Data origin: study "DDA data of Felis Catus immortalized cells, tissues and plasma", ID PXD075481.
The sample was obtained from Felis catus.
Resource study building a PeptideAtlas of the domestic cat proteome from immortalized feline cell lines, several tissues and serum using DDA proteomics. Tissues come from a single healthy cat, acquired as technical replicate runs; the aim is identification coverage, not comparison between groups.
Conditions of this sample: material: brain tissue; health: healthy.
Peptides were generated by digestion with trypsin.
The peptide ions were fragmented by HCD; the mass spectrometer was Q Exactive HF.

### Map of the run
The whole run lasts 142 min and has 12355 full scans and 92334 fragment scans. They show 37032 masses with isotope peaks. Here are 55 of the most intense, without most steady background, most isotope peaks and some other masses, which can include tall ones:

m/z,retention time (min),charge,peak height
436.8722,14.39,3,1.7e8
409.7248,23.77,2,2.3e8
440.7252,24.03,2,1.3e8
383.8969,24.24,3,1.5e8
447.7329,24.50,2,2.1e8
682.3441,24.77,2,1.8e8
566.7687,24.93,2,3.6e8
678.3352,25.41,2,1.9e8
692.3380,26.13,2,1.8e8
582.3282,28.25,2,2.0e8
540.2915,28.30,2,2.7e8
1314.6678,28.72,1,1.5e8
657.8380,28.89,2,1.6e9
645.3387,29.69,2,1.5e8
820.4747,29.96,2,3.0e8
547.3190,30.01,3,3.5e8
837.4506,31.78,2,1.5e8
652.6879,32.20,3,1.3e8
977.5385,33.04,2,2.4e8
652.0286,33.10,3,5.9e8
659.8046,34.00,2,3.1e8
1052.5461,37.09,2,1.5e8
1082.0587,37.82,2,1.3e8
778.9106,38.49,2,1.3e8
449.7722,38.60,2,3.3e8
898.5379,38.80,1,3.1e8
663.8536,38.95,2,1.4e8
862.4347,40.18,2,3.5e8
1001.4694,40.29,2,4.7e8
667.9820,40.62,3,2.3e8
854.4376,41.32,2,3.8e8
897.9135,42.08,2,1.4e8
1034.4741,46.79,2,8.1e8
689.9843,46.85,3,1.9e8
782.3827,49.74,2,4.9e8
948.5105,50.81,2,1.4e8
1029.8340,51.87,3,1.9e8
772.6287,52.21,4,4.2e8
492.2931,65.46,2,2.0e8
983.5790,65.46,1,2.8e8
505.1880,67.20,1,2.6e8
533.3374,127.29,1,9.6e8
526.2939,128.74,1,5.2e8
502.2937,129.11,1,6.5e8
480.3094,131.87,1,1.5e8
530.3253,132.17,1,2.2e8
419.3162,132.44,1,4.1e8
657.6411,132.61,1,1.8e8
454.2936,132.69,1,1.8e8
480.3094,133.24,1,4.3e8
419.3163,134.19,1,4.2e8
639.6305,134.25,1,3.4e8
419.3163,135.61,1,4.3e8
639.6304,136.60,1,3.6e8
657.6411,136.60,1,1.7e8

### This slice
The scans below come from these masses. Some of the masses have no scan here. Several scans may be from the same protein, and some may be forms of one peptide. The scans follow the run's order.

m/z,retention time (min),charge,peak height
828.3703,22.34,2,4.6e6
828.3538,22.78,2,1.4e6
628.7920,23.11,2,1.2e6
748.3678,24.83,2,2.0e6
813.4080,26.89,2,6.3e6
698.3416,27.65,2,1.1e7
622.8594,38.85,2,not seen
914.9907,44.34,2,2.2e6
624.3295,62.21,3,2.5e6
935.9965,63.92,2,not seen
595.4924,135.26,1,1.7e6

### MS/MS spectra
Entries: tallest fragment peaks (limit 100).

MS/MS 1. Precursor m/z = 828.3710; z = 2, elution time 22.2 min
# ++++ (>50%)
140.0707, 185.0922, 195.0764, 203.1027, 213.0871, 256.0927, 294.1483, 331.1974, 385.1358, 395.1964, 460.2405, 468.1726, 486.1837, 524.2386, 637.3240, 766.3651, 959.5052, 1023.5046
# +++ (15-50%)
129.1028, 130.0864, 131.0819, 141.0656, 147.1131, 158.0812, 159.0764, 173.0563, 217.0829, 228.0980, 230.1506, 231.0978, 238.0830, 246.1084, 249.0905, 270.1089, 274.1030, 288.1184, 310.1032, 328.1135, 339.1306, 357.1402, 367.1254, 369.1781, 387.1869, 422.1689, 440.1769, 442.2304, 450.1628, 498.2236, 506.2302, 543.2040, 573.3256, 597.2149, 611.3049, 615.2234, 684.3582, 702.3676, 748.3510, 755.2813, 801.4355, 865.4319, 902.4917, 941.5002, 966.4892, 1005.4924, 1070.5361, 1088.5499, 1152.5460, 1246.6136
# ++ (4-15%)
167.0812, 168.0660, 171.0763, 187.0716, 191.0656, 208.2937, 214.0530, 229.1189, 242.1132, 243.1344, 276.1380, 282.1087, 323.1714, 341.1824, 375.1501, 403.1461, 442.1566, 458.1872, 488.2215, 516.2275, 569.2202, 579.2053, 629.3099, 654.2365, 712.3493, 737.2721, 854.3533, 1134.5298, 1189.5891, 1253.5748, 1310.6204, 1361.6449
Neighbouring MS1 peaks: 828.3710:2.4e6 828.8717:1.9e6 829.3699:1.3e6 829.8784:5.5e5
Ions assigned:
y1 +K	147.1131
y2 +M(ox)	294.1483
y3 +T	395.1964
y4 +E	524.2386
y5 +I	637.3240
y6 +E	766.3651
y7 +V	865.4319
y8 +T	966.4892
y9 +G	1023.5046
y10 +E	1152.5460
y12 +GT	1310.6204
b2 +ET	231.0978
b4 +DG	403.1461
y1-H2O	129.1028
y1-NH3	130.0864
y2-CH4SO	230.1506
y2-H2O	276.1380
y3-CH4SO	331.1974
y4-CH4SO	460.2405
y4-H2O	506.2302
y5-CH4SO	573.3256
y6-CH4SO	702.3676
y6-H2O	748.3510
y7-CH4SO	801.4355
y9-CH4SO	959.5052
y9-H2O	1005.4924
y10-CH4SO	1088.5499
y10-H2O	1134.5298
y11-CH4SO	1189.5891
y12-CH4SO	1246.6136
y13-CH4SO	1361.6449
b2-H2O	213.0871
b3-H2O	328.1135
b4-H2O	385.1358
b5-H2O	486.1837
b6-H2O	615.2234
a2	203.1027
a4	375.1501
int. TDG-H2O	256.0927
int. GTE-H2O	270.1089
int. TDG	274.1030
int. GTE	288.1184
int. EGTV	387.1869
Proposed peptide: ETDGTEGTVEIETM(ox)K (0.99)

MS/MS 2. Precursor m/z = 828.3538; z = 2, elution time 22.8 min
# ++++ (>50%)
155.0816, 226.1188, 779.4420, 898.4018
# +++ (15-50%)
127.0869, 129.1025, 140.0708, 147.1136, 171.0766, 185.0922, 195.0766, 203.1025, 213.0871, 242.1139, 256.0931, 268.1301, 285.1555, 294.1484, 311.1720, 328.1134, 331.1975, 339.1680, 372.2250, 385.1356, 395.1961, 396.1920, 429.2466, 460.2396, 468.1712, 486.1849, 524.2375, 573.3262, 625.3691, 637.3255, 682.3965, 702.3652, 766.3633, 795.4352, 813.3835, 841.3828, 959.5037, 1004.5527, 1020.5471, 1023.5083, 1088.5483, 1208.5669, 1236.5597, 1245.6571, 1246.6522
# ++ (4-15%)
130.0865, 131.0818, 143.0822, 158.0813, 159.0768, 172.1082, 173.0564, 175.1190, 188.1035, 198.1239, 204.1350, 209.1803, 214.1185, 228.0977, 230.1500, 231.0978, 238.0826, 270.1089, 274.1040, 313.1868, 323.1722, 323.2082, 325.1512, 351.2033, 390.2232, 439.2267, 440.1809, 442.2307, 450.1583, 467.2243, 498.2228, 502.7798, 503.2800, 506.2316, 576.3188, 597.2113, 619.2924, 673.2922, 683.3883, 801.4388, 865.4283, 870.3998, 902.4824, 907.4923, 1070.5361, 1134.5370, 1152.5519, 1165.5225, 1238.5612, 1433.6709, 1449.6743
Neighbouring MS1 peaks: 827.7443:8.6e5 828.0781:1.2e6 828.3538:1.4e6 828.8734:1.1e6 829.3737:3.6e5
The same precursor as scan 1. Shared peaks include that scan's y2, y3, y4, y5, y6, y7, y9 and y10.
Ions assigned:
y1 +K	147.1136
y2 +M(ox)	294.1484
y3 +T	395.1961
y4 +E	524.2375
y5 +I	637.3255
y6 +E	766.3633
y7 +V	865.4283
y9 +GT	1023.5083
y10 +E	1152.5519
b2 +ET	231.0978
y1-H2O	129.1025
y1-NH3	130.0865
y2-CH4SO	230.1500
y3-CH4SO	331.1975
y4-CH4SO	460.2396
y4-H2O	506.2316
y5-CH4SO	573.3262
y6-CH4SO	702.3652
y7-CH4SO	801.4388
y8-CH4SO	902.4824
y9-CH4SO	959.5037
y10-CH4SO	1088.5483
y10-H2O	1134.5370
y11-NH3	1236.5597
b2-H2O	213.0871
b3-H2O	328.1134
b4-H2O	385.1356
b5-H2O	486.1849
a2	203.1025
Proposed peptide: ETDGTEGTVEIETM(ox)K (0.90)

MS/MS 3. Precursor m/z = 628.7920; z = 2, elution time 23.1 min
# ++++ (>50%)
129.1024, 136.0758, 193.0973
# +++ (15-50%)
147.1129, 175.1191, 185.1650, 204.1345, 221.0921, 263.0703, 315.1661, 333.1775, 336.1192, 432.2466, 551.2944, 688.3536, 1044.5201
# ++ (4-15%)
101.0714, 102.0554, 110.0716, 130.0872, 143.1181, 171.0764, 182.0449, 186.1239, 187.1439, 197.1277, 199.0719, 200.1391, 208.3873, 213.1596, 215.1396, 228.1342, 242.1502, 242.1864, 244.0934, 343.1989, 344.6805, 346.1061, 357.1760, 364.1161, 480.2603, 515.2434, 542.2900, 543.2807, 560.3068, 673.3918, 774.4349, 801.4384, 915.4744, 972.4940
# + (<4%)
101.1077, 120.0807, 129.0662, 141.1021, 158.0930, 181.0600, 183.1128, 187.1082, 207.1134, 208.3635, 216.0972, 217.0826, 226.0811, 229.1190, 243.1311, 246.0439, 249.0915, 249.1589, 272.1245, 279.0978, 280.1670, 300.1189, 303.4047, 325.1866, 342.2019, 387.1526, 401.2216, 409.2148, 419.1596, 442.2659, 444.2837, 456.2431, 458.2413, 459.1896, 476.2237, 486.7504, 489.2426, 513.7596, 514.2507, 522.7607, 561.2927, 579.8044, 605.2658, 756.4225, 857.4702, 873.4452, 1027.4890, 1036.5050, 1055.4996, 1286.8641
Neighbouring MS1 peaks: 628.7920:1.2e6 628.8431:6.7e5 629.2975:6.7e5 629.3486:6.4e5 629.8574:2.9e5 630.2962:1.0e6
Ions assigned:
y1 +K	147.1129
y2 +G	204.1345
y3 +E	333.1775
y4 +V	432.2466
y5 +Q	560.3068
y6 +I	673.3918
y7 +T	774.4349
y9 +DM(ox)	1036.5050
b2 +GY	221.0921
b3 +D	336.1192
y1-H2O	129.1024
y1-NH3	130.0872
y2-H2O	186.1239
y2-NH3	187.1082
y3-H2O	315.1661
y5-H2O	542.2900
y5-NH3	543.2807
y7-H2O	756.4225
y8-CH4SO	857.4702
b4-CH4SO	419.1596
a2	193.0973
int. TI-CO	187.1439
int. TI-H2O	197.1277
int. QV-CO	200.1391
int. TI	215.1396
int. QV	228.1342
int. VE	229.1190
int. IQ	242.1502
int. M(ox)T	249.0915
int. DM(ox)	263.0703
int. YD	279.0978
int. TIQ-H2O	325.1866
int. TIQ	343.1989
int. DM(ox)T-H2O	346.1061
int. QVE	357.1760
int. DM(ox)T	364.1161
int. TIQV	442.2659
imm Q	101.0714
imm K	101.1077
imm E	102.0554
imm Y	136.0758
Proposed peptide: GYDM(ox)TIQVEGK (0.99)
Probable second peptide in the scan: VIENLHAAAYR, 2+, precursor 628.84. Ions: y1 175.1191, b2 213.1596, b3 342.2019, b4 456.2431, y4 480.2603, y5 551.2944, y6 688.3536, y7 801.4384, y9 1044.5201

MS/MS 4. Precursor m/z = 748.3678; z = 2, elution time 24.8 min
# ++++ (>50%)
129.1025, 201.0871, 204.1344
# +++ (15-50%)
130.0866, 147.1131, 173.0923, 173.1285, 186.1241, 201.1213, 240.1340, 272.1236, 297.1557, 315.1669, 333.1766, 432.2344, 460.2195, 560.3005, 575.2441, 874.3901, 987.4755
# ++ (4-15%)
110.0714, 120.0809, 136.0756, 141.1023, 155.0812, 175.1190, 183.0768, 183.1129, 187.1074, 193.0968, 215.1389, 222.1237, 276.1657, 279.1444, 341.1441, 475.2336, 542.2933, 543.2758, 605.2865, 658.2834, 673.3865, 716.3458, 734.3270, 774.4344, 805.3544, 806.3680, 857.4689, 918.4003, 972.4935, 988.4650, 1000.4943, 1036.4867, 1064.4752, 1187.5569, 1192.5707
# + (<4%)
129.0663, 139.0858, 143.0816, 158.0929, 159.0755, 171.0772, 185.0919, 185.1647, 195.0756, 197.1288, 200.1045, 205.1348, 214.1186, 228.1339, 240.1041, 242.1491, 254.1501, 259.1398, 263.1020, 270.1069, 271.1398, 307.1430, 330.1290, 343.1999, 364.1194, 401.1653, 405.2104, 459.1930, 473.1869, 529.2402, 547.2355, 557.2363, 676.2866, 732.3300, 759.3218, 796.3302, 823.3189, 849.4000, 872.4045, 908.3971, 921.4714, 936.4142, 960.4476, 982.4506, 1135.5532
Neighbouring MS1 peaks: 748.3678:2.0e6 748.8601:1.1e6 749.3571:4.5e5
Relative to scan 3, this peptide measures about 239.15 Da heavier. The peaks in common include scan 3's y1, y2, y3, y5, y6, y7 and y9.
Ions assigned:
y1 +K	147.1131
y2 +G	204.1344
y3 +E	333.1766
y5 +QV	560.3005
y6 +I	673.3865
y7 +T	774.4344
y8 +M(ox)	921.4714
y9 +D	1036.4867
b2 +(pyro)-QK	240.1340
b3 +G	297.1557
b4 +Y	460.2195
b5 +D	575.2441
b7 +M(ox)T	823.3189
b8 +I	936.4142
b9 +Q	1064.4752
y1-H2O	129.1025
y1-NH3	130.0866
y2-H2O	186.1241
y2-NH3	187.1074
y3-H2O	315.1669
y5-H2O	542.2933
y5-NH3	543.2758
y8-CH4SO	857.4689
y9-CH4SO	972.4935
b2-H2O	222.1237
b3-H2O	279.1444
b5-H2O	557.2363
b6-CH4SO	658.2834
b8-H2O	918.4003
int. TIQ	343.1999
int. DM(ox)T	364.1194
imm Y	136.0756
Proposed peptide: (pyro)-QKGYDM(ox)TIQVEGK (0.99)

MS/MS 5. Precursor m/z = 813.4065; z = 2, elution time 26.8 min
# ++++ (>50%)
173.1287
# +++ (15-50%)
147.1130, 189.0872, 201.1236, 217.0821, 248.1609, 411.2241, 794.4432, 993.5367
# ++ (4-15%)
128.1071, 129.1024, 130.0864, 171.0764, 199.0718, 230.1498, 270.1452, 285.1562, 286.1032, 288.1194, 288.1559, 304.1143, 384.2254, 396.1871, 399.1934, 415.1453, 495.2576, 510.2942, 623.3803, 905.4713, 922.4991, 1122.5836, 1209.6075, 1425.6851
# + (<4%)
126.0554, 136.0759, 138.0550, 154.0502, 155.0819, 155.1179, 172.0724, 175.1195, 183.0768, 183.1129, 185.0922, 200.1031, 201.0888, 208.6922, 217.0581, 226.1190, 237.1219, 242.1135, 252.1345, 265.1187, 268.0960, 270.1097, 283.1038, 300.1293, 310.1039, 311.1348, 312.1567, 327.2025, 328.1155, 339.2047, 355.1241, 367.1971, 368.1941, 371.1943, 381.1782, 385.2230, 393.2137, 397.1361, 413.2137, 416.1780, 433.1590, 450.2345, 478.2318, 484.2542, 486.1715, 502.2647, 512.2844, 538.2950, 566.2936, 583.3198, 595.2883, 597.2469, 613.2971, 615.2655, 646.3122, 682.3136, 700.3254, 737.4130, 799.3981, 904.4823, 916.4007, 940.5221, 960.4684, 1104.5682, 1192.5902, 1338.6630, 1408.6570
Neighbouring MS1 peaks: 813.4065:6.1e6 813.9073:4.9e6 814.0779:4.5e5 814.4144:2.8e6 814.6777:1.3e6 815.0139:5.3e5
Ions assigned:
y1 +K	147.1130
y2 +T	248.1609
y3 +Y	411.2241
y4 +V	510.2942
y5 +L	623.3803
y6 +N	737.4130
y7 +G	794.4432
y8 +Q	922.4991
y9 +A	993.5367
y10 +E	1122.5836
y11 +S	1209.6075
y12 +E	1338.6630
y13 +S	1425.6851
b2 +SI	201.1236
b3 +S	288.1559
y1-H2O	129.1024
y1-NH3	130.0864
y2-H2O	230.1498
y3-H2O	393.2137
y8-H2O	904.4823
y8-NH3	905.4713
y10-H2O	1104.5682
y11-NH3	1192.5902
y13-NH3	1408.6570
b2-H2O	183.1129
b3-H2O	270.1452
b4-H2O	399.1934
b6-H2O	615.2655
a2	173.1287
int. GN	172.0724
int. EA-H2O	183.0768
int. SE-CO	189.0872
int. SE-H2O	199.0718
int. AQ	200.1031
int. EA	201.0888
int. SE	217.0821
int. YT-CO	237.1219
int. YT	265.1187
int. SEA-H2O	270.1097
int. GNL	285.1562
int. SES-H2O	286.1032
int. SEA	288.1194
int. QGN	300.1293
int. SES	304.1143
int. NLV	327.2025
int. GNLV	384.2254
int. QGNL	413.2137
int. SEAQ	416.1780
int. SESE	433.1590
imm Y	136.0759
Proposed peptide: SISESEAQGNLVYTK (0.99)

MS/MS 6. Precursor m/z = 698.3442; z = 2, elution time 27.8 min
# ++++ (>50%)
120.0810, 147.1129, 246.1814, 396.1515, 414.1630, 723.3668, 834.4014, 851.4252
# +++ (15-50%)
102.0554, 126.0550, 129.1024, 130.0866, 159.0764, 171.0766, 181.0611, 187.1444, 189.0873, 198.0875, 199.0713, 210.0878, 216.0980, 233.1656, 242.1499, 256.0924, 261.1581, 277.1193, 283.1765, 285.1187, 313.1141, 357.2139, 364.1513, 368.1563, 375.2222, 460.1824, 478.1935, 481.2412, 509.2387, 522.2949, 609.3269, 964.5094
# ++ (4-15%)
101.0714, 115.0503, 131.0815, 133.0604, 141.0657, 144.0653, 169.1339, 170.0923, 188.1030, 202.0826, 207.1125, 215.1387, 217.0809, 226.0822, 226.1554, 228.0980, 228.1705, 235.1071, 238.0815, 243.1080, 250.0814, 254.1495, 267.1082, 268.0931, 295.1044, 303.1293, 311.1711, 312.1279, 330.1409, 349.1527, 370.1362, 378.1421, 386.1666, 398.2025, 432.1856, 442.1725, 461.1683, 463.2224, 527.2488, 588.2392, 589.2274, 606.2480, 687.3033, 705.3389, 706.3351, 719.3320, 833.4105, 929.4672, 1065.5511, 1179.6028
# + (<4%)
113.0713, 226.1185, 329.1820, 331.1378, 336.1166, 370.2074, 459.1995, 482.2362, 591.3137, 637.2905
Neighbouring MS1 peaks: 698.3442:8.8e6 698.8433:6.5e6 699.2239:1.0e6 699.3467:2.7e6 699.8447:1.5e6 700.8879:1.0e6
Ions assigned:
y1 +K	147.1129
y2 +V	246.1814
y3 +E	375.2222
y4 +F	522.2949
y5 +S	609.3269
y6 +N	723.3668
y7 +Q	851.4252
y8 +L	964.5094
y9 +T	1065.5511
y11 +GG	1179.6028
b2 +ES	217.0809
y1-H2O	129.1024
y1-NH3	130.0866
y2-H2O	228.1705
y3-H2O	357.2139
y5-H2O	591.3137
y6-NH3	706.3351
y7-H2O	833.4105
y7-NH3	834.4014
b2-H2O	199.0713
b3-H2O	256.0924
b4-H2O	313.1141
b5-H2O	414.1630
b6-H2O	527.2488
a1	102.0554
a2	189.0873
int. GG	115.0503
int. GT-CO	131.0815
int. GT-H2O	141.0657
int. GT	159.0764
int. TL-CO	187.1444
int. GGT-H2O	198.0875
int. NS	202.0826
int. SF-CO	207.1125
int. TL	215.1387
int. GGT	216.0980
int. SF	235.1071
int. LQ	242.1499
int. QN	243.1080
int. FE	277.1193
int. SGGT	303.1293
int. QNS-H2O	312.1279
int. GGTL	329.1820
int. QNS	330.1409
int. NSF-H2O	331.1378
int. NSF	349.1527
int. SFE	364.1513
int. NSFE	478.1935
imm Q	101.0714
imm F	120.0810
Proposed peptide: ESGGTLQNSFEVK (0.99)

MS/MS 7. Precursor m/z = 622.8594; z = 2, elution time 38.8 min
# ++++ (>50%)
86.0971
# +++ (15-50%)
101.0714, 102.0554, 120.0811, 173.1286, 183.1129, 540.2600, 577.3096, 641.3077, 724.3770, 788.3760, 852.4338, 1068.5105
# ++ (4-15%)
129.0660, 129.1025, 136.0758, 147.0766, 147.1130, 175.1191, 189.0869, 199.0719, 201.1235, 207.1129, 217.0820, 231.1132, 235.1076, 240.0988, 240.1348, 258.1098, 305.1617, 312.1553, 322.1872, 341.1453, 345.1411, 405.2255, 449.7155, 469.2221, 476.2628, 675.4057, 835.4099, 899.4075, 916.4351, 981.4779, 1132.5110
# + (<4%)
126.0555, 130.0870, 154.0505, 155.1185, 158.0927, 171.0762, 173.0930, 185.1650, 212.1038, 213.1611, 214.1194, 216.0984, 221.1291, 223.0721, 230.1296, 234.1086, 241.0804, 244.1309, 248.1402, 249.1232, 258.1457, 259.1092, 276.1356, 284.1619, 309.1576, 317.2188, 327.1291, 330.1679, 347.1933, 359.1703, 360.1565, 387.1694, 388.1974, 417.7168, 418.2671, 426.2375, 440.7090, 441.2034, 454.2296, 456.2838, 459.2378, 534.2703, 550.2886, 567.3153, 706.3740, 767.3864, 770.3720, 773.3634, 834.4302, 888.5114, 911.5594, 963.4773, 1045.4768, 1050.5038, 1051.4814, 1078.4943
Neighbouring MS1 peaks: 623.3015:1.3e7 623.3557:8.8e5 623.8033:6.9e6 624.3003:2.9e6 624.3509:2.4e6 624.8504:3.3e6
Ions assigned:
y1 +K	147.1130
y3 +GL	317.2188
y4 +T	418.2671
y7 +GSI	675.4057
y9 +NV	888.5114
b3 +GSI	258.1457
y1-H2O	129.1025
y1-NH3	130.0870
b3-H2O	240.1348
b5-NH3	454.2296
imm L/I	86.0971
Proposed peptide: GSIVNVGSITGLK (0.70) or another sequence or form (0.30)

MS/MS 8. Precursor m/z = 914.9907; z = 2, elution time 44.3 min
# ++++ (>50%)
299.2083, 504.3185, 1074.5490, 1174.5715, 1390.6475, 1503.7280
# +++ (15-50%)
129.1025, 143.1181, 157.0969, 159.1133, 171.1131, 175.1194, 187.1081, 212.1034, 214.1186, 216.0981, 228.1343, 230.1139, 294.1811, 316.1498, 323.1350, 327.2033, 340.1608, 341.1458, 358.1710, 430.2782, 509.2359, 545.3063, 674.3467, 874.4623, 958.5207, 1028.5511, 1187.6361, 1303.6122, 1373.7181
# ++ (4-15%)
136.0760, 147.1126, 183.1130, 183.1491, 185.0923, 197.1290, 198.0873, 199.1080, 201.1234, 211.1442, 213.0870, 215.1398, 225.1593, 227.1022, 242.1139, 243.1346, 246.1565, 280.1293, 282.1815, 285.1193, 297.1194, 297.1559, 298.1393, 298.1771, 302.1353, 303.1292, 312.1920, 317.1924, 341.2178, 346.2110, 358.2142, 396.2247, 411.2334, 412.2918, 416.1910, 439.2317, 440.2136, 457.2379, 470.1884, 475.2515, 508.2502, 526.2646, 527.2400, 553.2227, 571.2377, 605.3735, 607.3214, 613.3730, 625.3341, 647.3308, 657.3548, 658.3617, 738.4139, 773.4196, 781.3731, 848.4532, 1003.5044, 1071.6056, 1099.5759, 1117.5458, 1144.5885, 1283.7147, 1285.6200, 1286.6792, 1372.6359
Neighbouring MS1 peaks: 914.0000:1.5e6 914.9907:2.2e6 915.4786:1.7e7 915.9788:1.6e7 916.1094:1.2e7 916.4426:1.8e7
Ions assigned:
y1 +K	147.1126
y4 +GAA	346.2110
y5 +E	475.2515
y7 +TA	647.3308
y10 +PLT	958.5207
y11 +L	1071.6056
b2 +SV	187.1081
b3 +E	316.1498
y1-H2O	129.1025
y2-NH3	201.1234
y5-H2O	457.2379
b3-H2O	298.1393
a2	159.1133
Proposed peptide: SVELEEALPLTTAEGAAK (0.90)
Probable second peptide in the scan: GVGIISEGNETVEDIAAR, 2+, precursor 915.47. Ions: b2 157.0969, y1 175.1194, b3 214.1186, y2 246.1565, y3 317.1924, b4 327.2033, y4 430.2782, y5 545.3063, y6 674.3467, y7 773.4196, y8 874.4623, y9 1003.5044, y10 1117.5458, y11 1174.5715, b13 1285.6200, y12 1303.6122, y13 1390.6475, y14 1503.7280

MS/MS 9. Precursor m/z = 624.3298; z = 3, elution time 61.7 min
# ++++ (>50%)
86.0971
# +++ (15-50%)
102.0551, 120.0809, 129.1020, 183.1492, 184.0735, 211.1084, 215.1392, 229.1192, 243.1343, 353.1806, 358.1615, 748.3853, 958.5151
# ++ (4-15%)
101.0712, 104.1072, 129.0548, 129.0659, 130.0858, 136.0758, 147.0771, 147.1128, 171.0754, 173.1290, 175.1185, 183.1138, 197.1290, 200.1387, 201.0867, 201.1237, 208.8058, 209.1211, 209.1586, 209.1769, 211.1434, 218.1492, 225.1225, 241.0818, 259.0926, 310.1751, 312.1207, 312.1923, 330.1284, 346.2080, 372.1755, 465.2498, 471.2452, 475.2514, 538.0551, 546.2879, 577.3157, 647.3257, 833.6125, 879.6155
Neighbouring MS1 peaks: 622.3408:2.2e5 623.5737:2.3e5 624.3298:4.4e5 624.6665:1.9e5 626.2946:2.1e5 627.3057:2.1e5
Relative to scan 8, the neutral mass is about 42.00 Da heavier. The peaks in common include that scan's y1, y4, y5 and y10.
Ions assigned:
y1 +K	147.1128
y2 +A	218.1492
y4 +GA	346.2080
y5 +E	475.2514
y6 +A	546.2879
y8 +TT	748.3853
y10 +PL	958.5151
b2 +(ac)-SV	229.1192
b3 +E	358.1615
b4 +L	471.2452
y1-H2O	129.1020
y1-NH3	130.0858
y2-H2O	200.1387
b2-H2O	211.1084
a1	102.0551
a2	201.1237
int. GA-CO	101.0712
int. GA	129.0659
int. LP-CO	183.1492
int. LT-H2O	197.1290
int. EA	201.0867
int. LP	211.1434
int. LT	215.1392
int. EL-H2O	225.1225
int. EE-H2O	241.0818
int. EL	243.1343
int. EE	259.0926
int. EEA-H2O	312.1207
int. PLT	312.1923
int. EEA	330.1284
int. ELE	372.1755
imm L/I	86.0971
Proposed peptide: (ac)-SVELEEALPLTTAEGAAK (0.99)

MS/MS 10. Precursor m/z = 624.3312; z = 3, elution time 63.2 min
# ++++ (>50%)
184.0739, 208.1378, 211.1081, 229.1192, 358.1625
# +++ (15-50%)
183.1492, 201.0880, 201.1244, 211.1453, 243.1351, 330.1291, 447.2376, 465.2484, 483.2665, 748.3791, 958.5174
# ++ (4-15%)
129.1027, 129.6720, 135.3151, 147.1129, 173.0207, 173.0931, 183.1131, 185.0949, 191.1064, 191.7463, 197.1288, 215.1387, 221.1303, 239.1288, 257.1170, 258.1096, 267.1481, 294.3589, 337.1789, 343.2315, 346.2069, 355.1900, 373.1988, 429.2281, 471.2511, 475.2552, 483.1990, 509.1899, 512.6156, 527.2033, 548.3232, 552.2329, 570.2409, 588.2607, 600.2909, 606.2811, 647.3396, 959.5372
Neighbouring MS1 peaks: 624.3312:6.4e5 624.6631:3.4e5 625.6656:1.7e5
The same precursor as scan 9. Recurring here: that scan's b2, b3, b4, y1, y4, y5, y8 and y10.
Ions assigned:
y1 +K	147.1129
y4 +GAA	346.2069
y5 +E	475.2552
y7 +TA	647.3396
y8 +T	748.3791
y10 +PL	958.5174
b2 +(ac)-SV	229.1192
b3 +E	358.1625
b4 +L	471.2511
b5 +E	600.2909
y1-H2O	129.1027
b2-H2O	211.1081
a2	201.1244
int. AEG	258.1096
int. EEA	330.1291
Proposed peptide: (ac)-SVELEEALPLTTAEGAAK (0.99)

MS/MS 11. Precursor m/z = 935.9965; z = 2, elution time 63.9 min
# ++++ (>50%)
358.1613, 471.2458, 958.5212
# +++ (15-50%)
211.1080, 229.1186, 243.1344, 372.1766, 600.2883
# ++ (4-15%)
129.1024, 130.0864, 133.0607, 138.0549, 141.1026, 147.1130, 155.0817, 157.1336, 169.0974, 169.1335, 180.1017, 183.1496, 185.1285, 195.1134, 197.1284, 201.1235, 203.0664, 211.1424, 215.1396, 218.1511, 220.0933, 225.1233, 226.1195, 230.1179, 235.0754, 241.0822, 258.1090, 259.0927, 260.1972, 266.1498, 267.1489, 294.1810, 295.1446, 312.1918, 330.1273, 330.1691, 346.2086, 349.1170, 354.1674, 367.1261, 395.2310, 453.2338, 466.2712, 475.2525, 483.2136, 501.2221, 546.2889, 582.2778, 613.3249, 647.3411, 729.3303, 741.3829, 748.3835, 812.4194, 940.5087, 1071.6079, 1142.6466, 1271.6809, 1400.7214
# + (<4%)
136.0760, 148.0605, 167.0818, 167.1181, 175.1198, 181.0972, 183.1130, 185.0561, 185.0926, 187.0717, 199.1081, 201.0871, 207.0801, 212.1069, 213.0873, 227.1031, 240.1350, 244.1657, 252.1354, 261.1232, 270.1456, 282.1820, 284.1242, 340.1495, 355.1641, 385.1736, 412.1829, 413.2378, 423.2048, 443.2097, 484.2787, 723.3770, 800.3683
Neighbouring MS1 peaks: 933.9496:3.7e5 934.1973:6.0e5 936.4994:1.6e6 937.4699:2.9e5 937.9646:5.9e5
Same neutral mass as scan 10, at another charge. The peaks in common include scan 10's b4, b5, y1, y4, y5, y7, y8 and y10.
Ions assigned:
y1 +K	147.1130
y2 +A	218.1511
y4 +GA	346.2086
y5 +E	475.2525
y6 +A	546.2889
y7 +T	647.3411
y8 +T	748.3835
y10 +PL	958.5212
y11 +L	1071.6079
y12 +A	1142.6466
y13 +E	1271.6809
y14 +E	1400.7214
b2 +(ac)-SV	229.1186
b3 +E	358.1613
b4 +L	471.2458
b5 +E	600.2883
b6 +E	729.3303
b7 +A	800.3683
y1-H2O	129.1024
y1-NH3	130.0864
y10-H2O	940.5087
b2-H2O	211.1080
b3-H2O	340.1495
b4-H2O	453.2338
b5-H2O	582.2778
a2	201.1235
a3	330.1691
int. AL-CO	157.1336
int. LP-CO	183.1496
int. AL	185.1285
int. EG	187.0717
int. LT-H2O	197.1284
int. EA	201.0871
int. LP	211.1424
int. LT	215.1396
int. EL-H2O	225.1233
int. EE-H2O	241.0822
int. EL	243.1344
int. AEG	258.1090
int. EE	259.0927
int. ALP	282.1820
int. PLT-H2O	294.1810
int. PLT	312.1918
int. EEA	330.1273
int. ELE-H2O	354.1674
int. ELE	372.1766
int. PLTT	413.2378
int. PLTTA	484.2787
int. ELEE	501.2221
Proposed peptide: (ac)-SVELEEALPLTTAEGAAK (0.99)

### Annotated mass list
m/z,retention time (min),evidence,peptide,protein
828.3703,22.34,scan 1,ETDGTEGTVEIETM(ox)K,PPM1E
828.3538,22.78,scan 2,ETDGTEGTVEIETM(ox)K,PPM1E
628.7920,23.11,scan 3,GYDM(ox)TIQVEGK,PZP
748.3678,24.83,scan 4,(pyro)-QKGYDM(ox)TIQVEGK,PZP
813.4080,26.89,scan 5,SISESEAQGNLVYTK,PZP
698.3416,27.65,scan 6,ESGGTLQNSFEVK,PZP
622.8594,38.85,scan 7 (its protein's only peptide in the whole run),GSIVNVGSITGLK (uncertain),"CBR4, if the peptide is right (rests on one peptide)"
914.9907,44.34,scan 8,SVELEEALPLTTAEGAAK,H1-10
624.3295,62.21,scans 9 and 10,(ac)-SVELEEALPLTTAEGAAK,H1-10
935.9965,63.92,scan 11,(ac)-SVELEEALPLTTAEGAAK,H1-10
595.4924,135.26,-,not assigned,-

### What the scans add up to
- Scans 3, 4, 5 and 6: 4 peptides of Pregnancy zone protein-like (PZP, A0ABI7YCX2). These scans cover residues 207-219, 311-323 and 1141-1155 of its 1485 residues.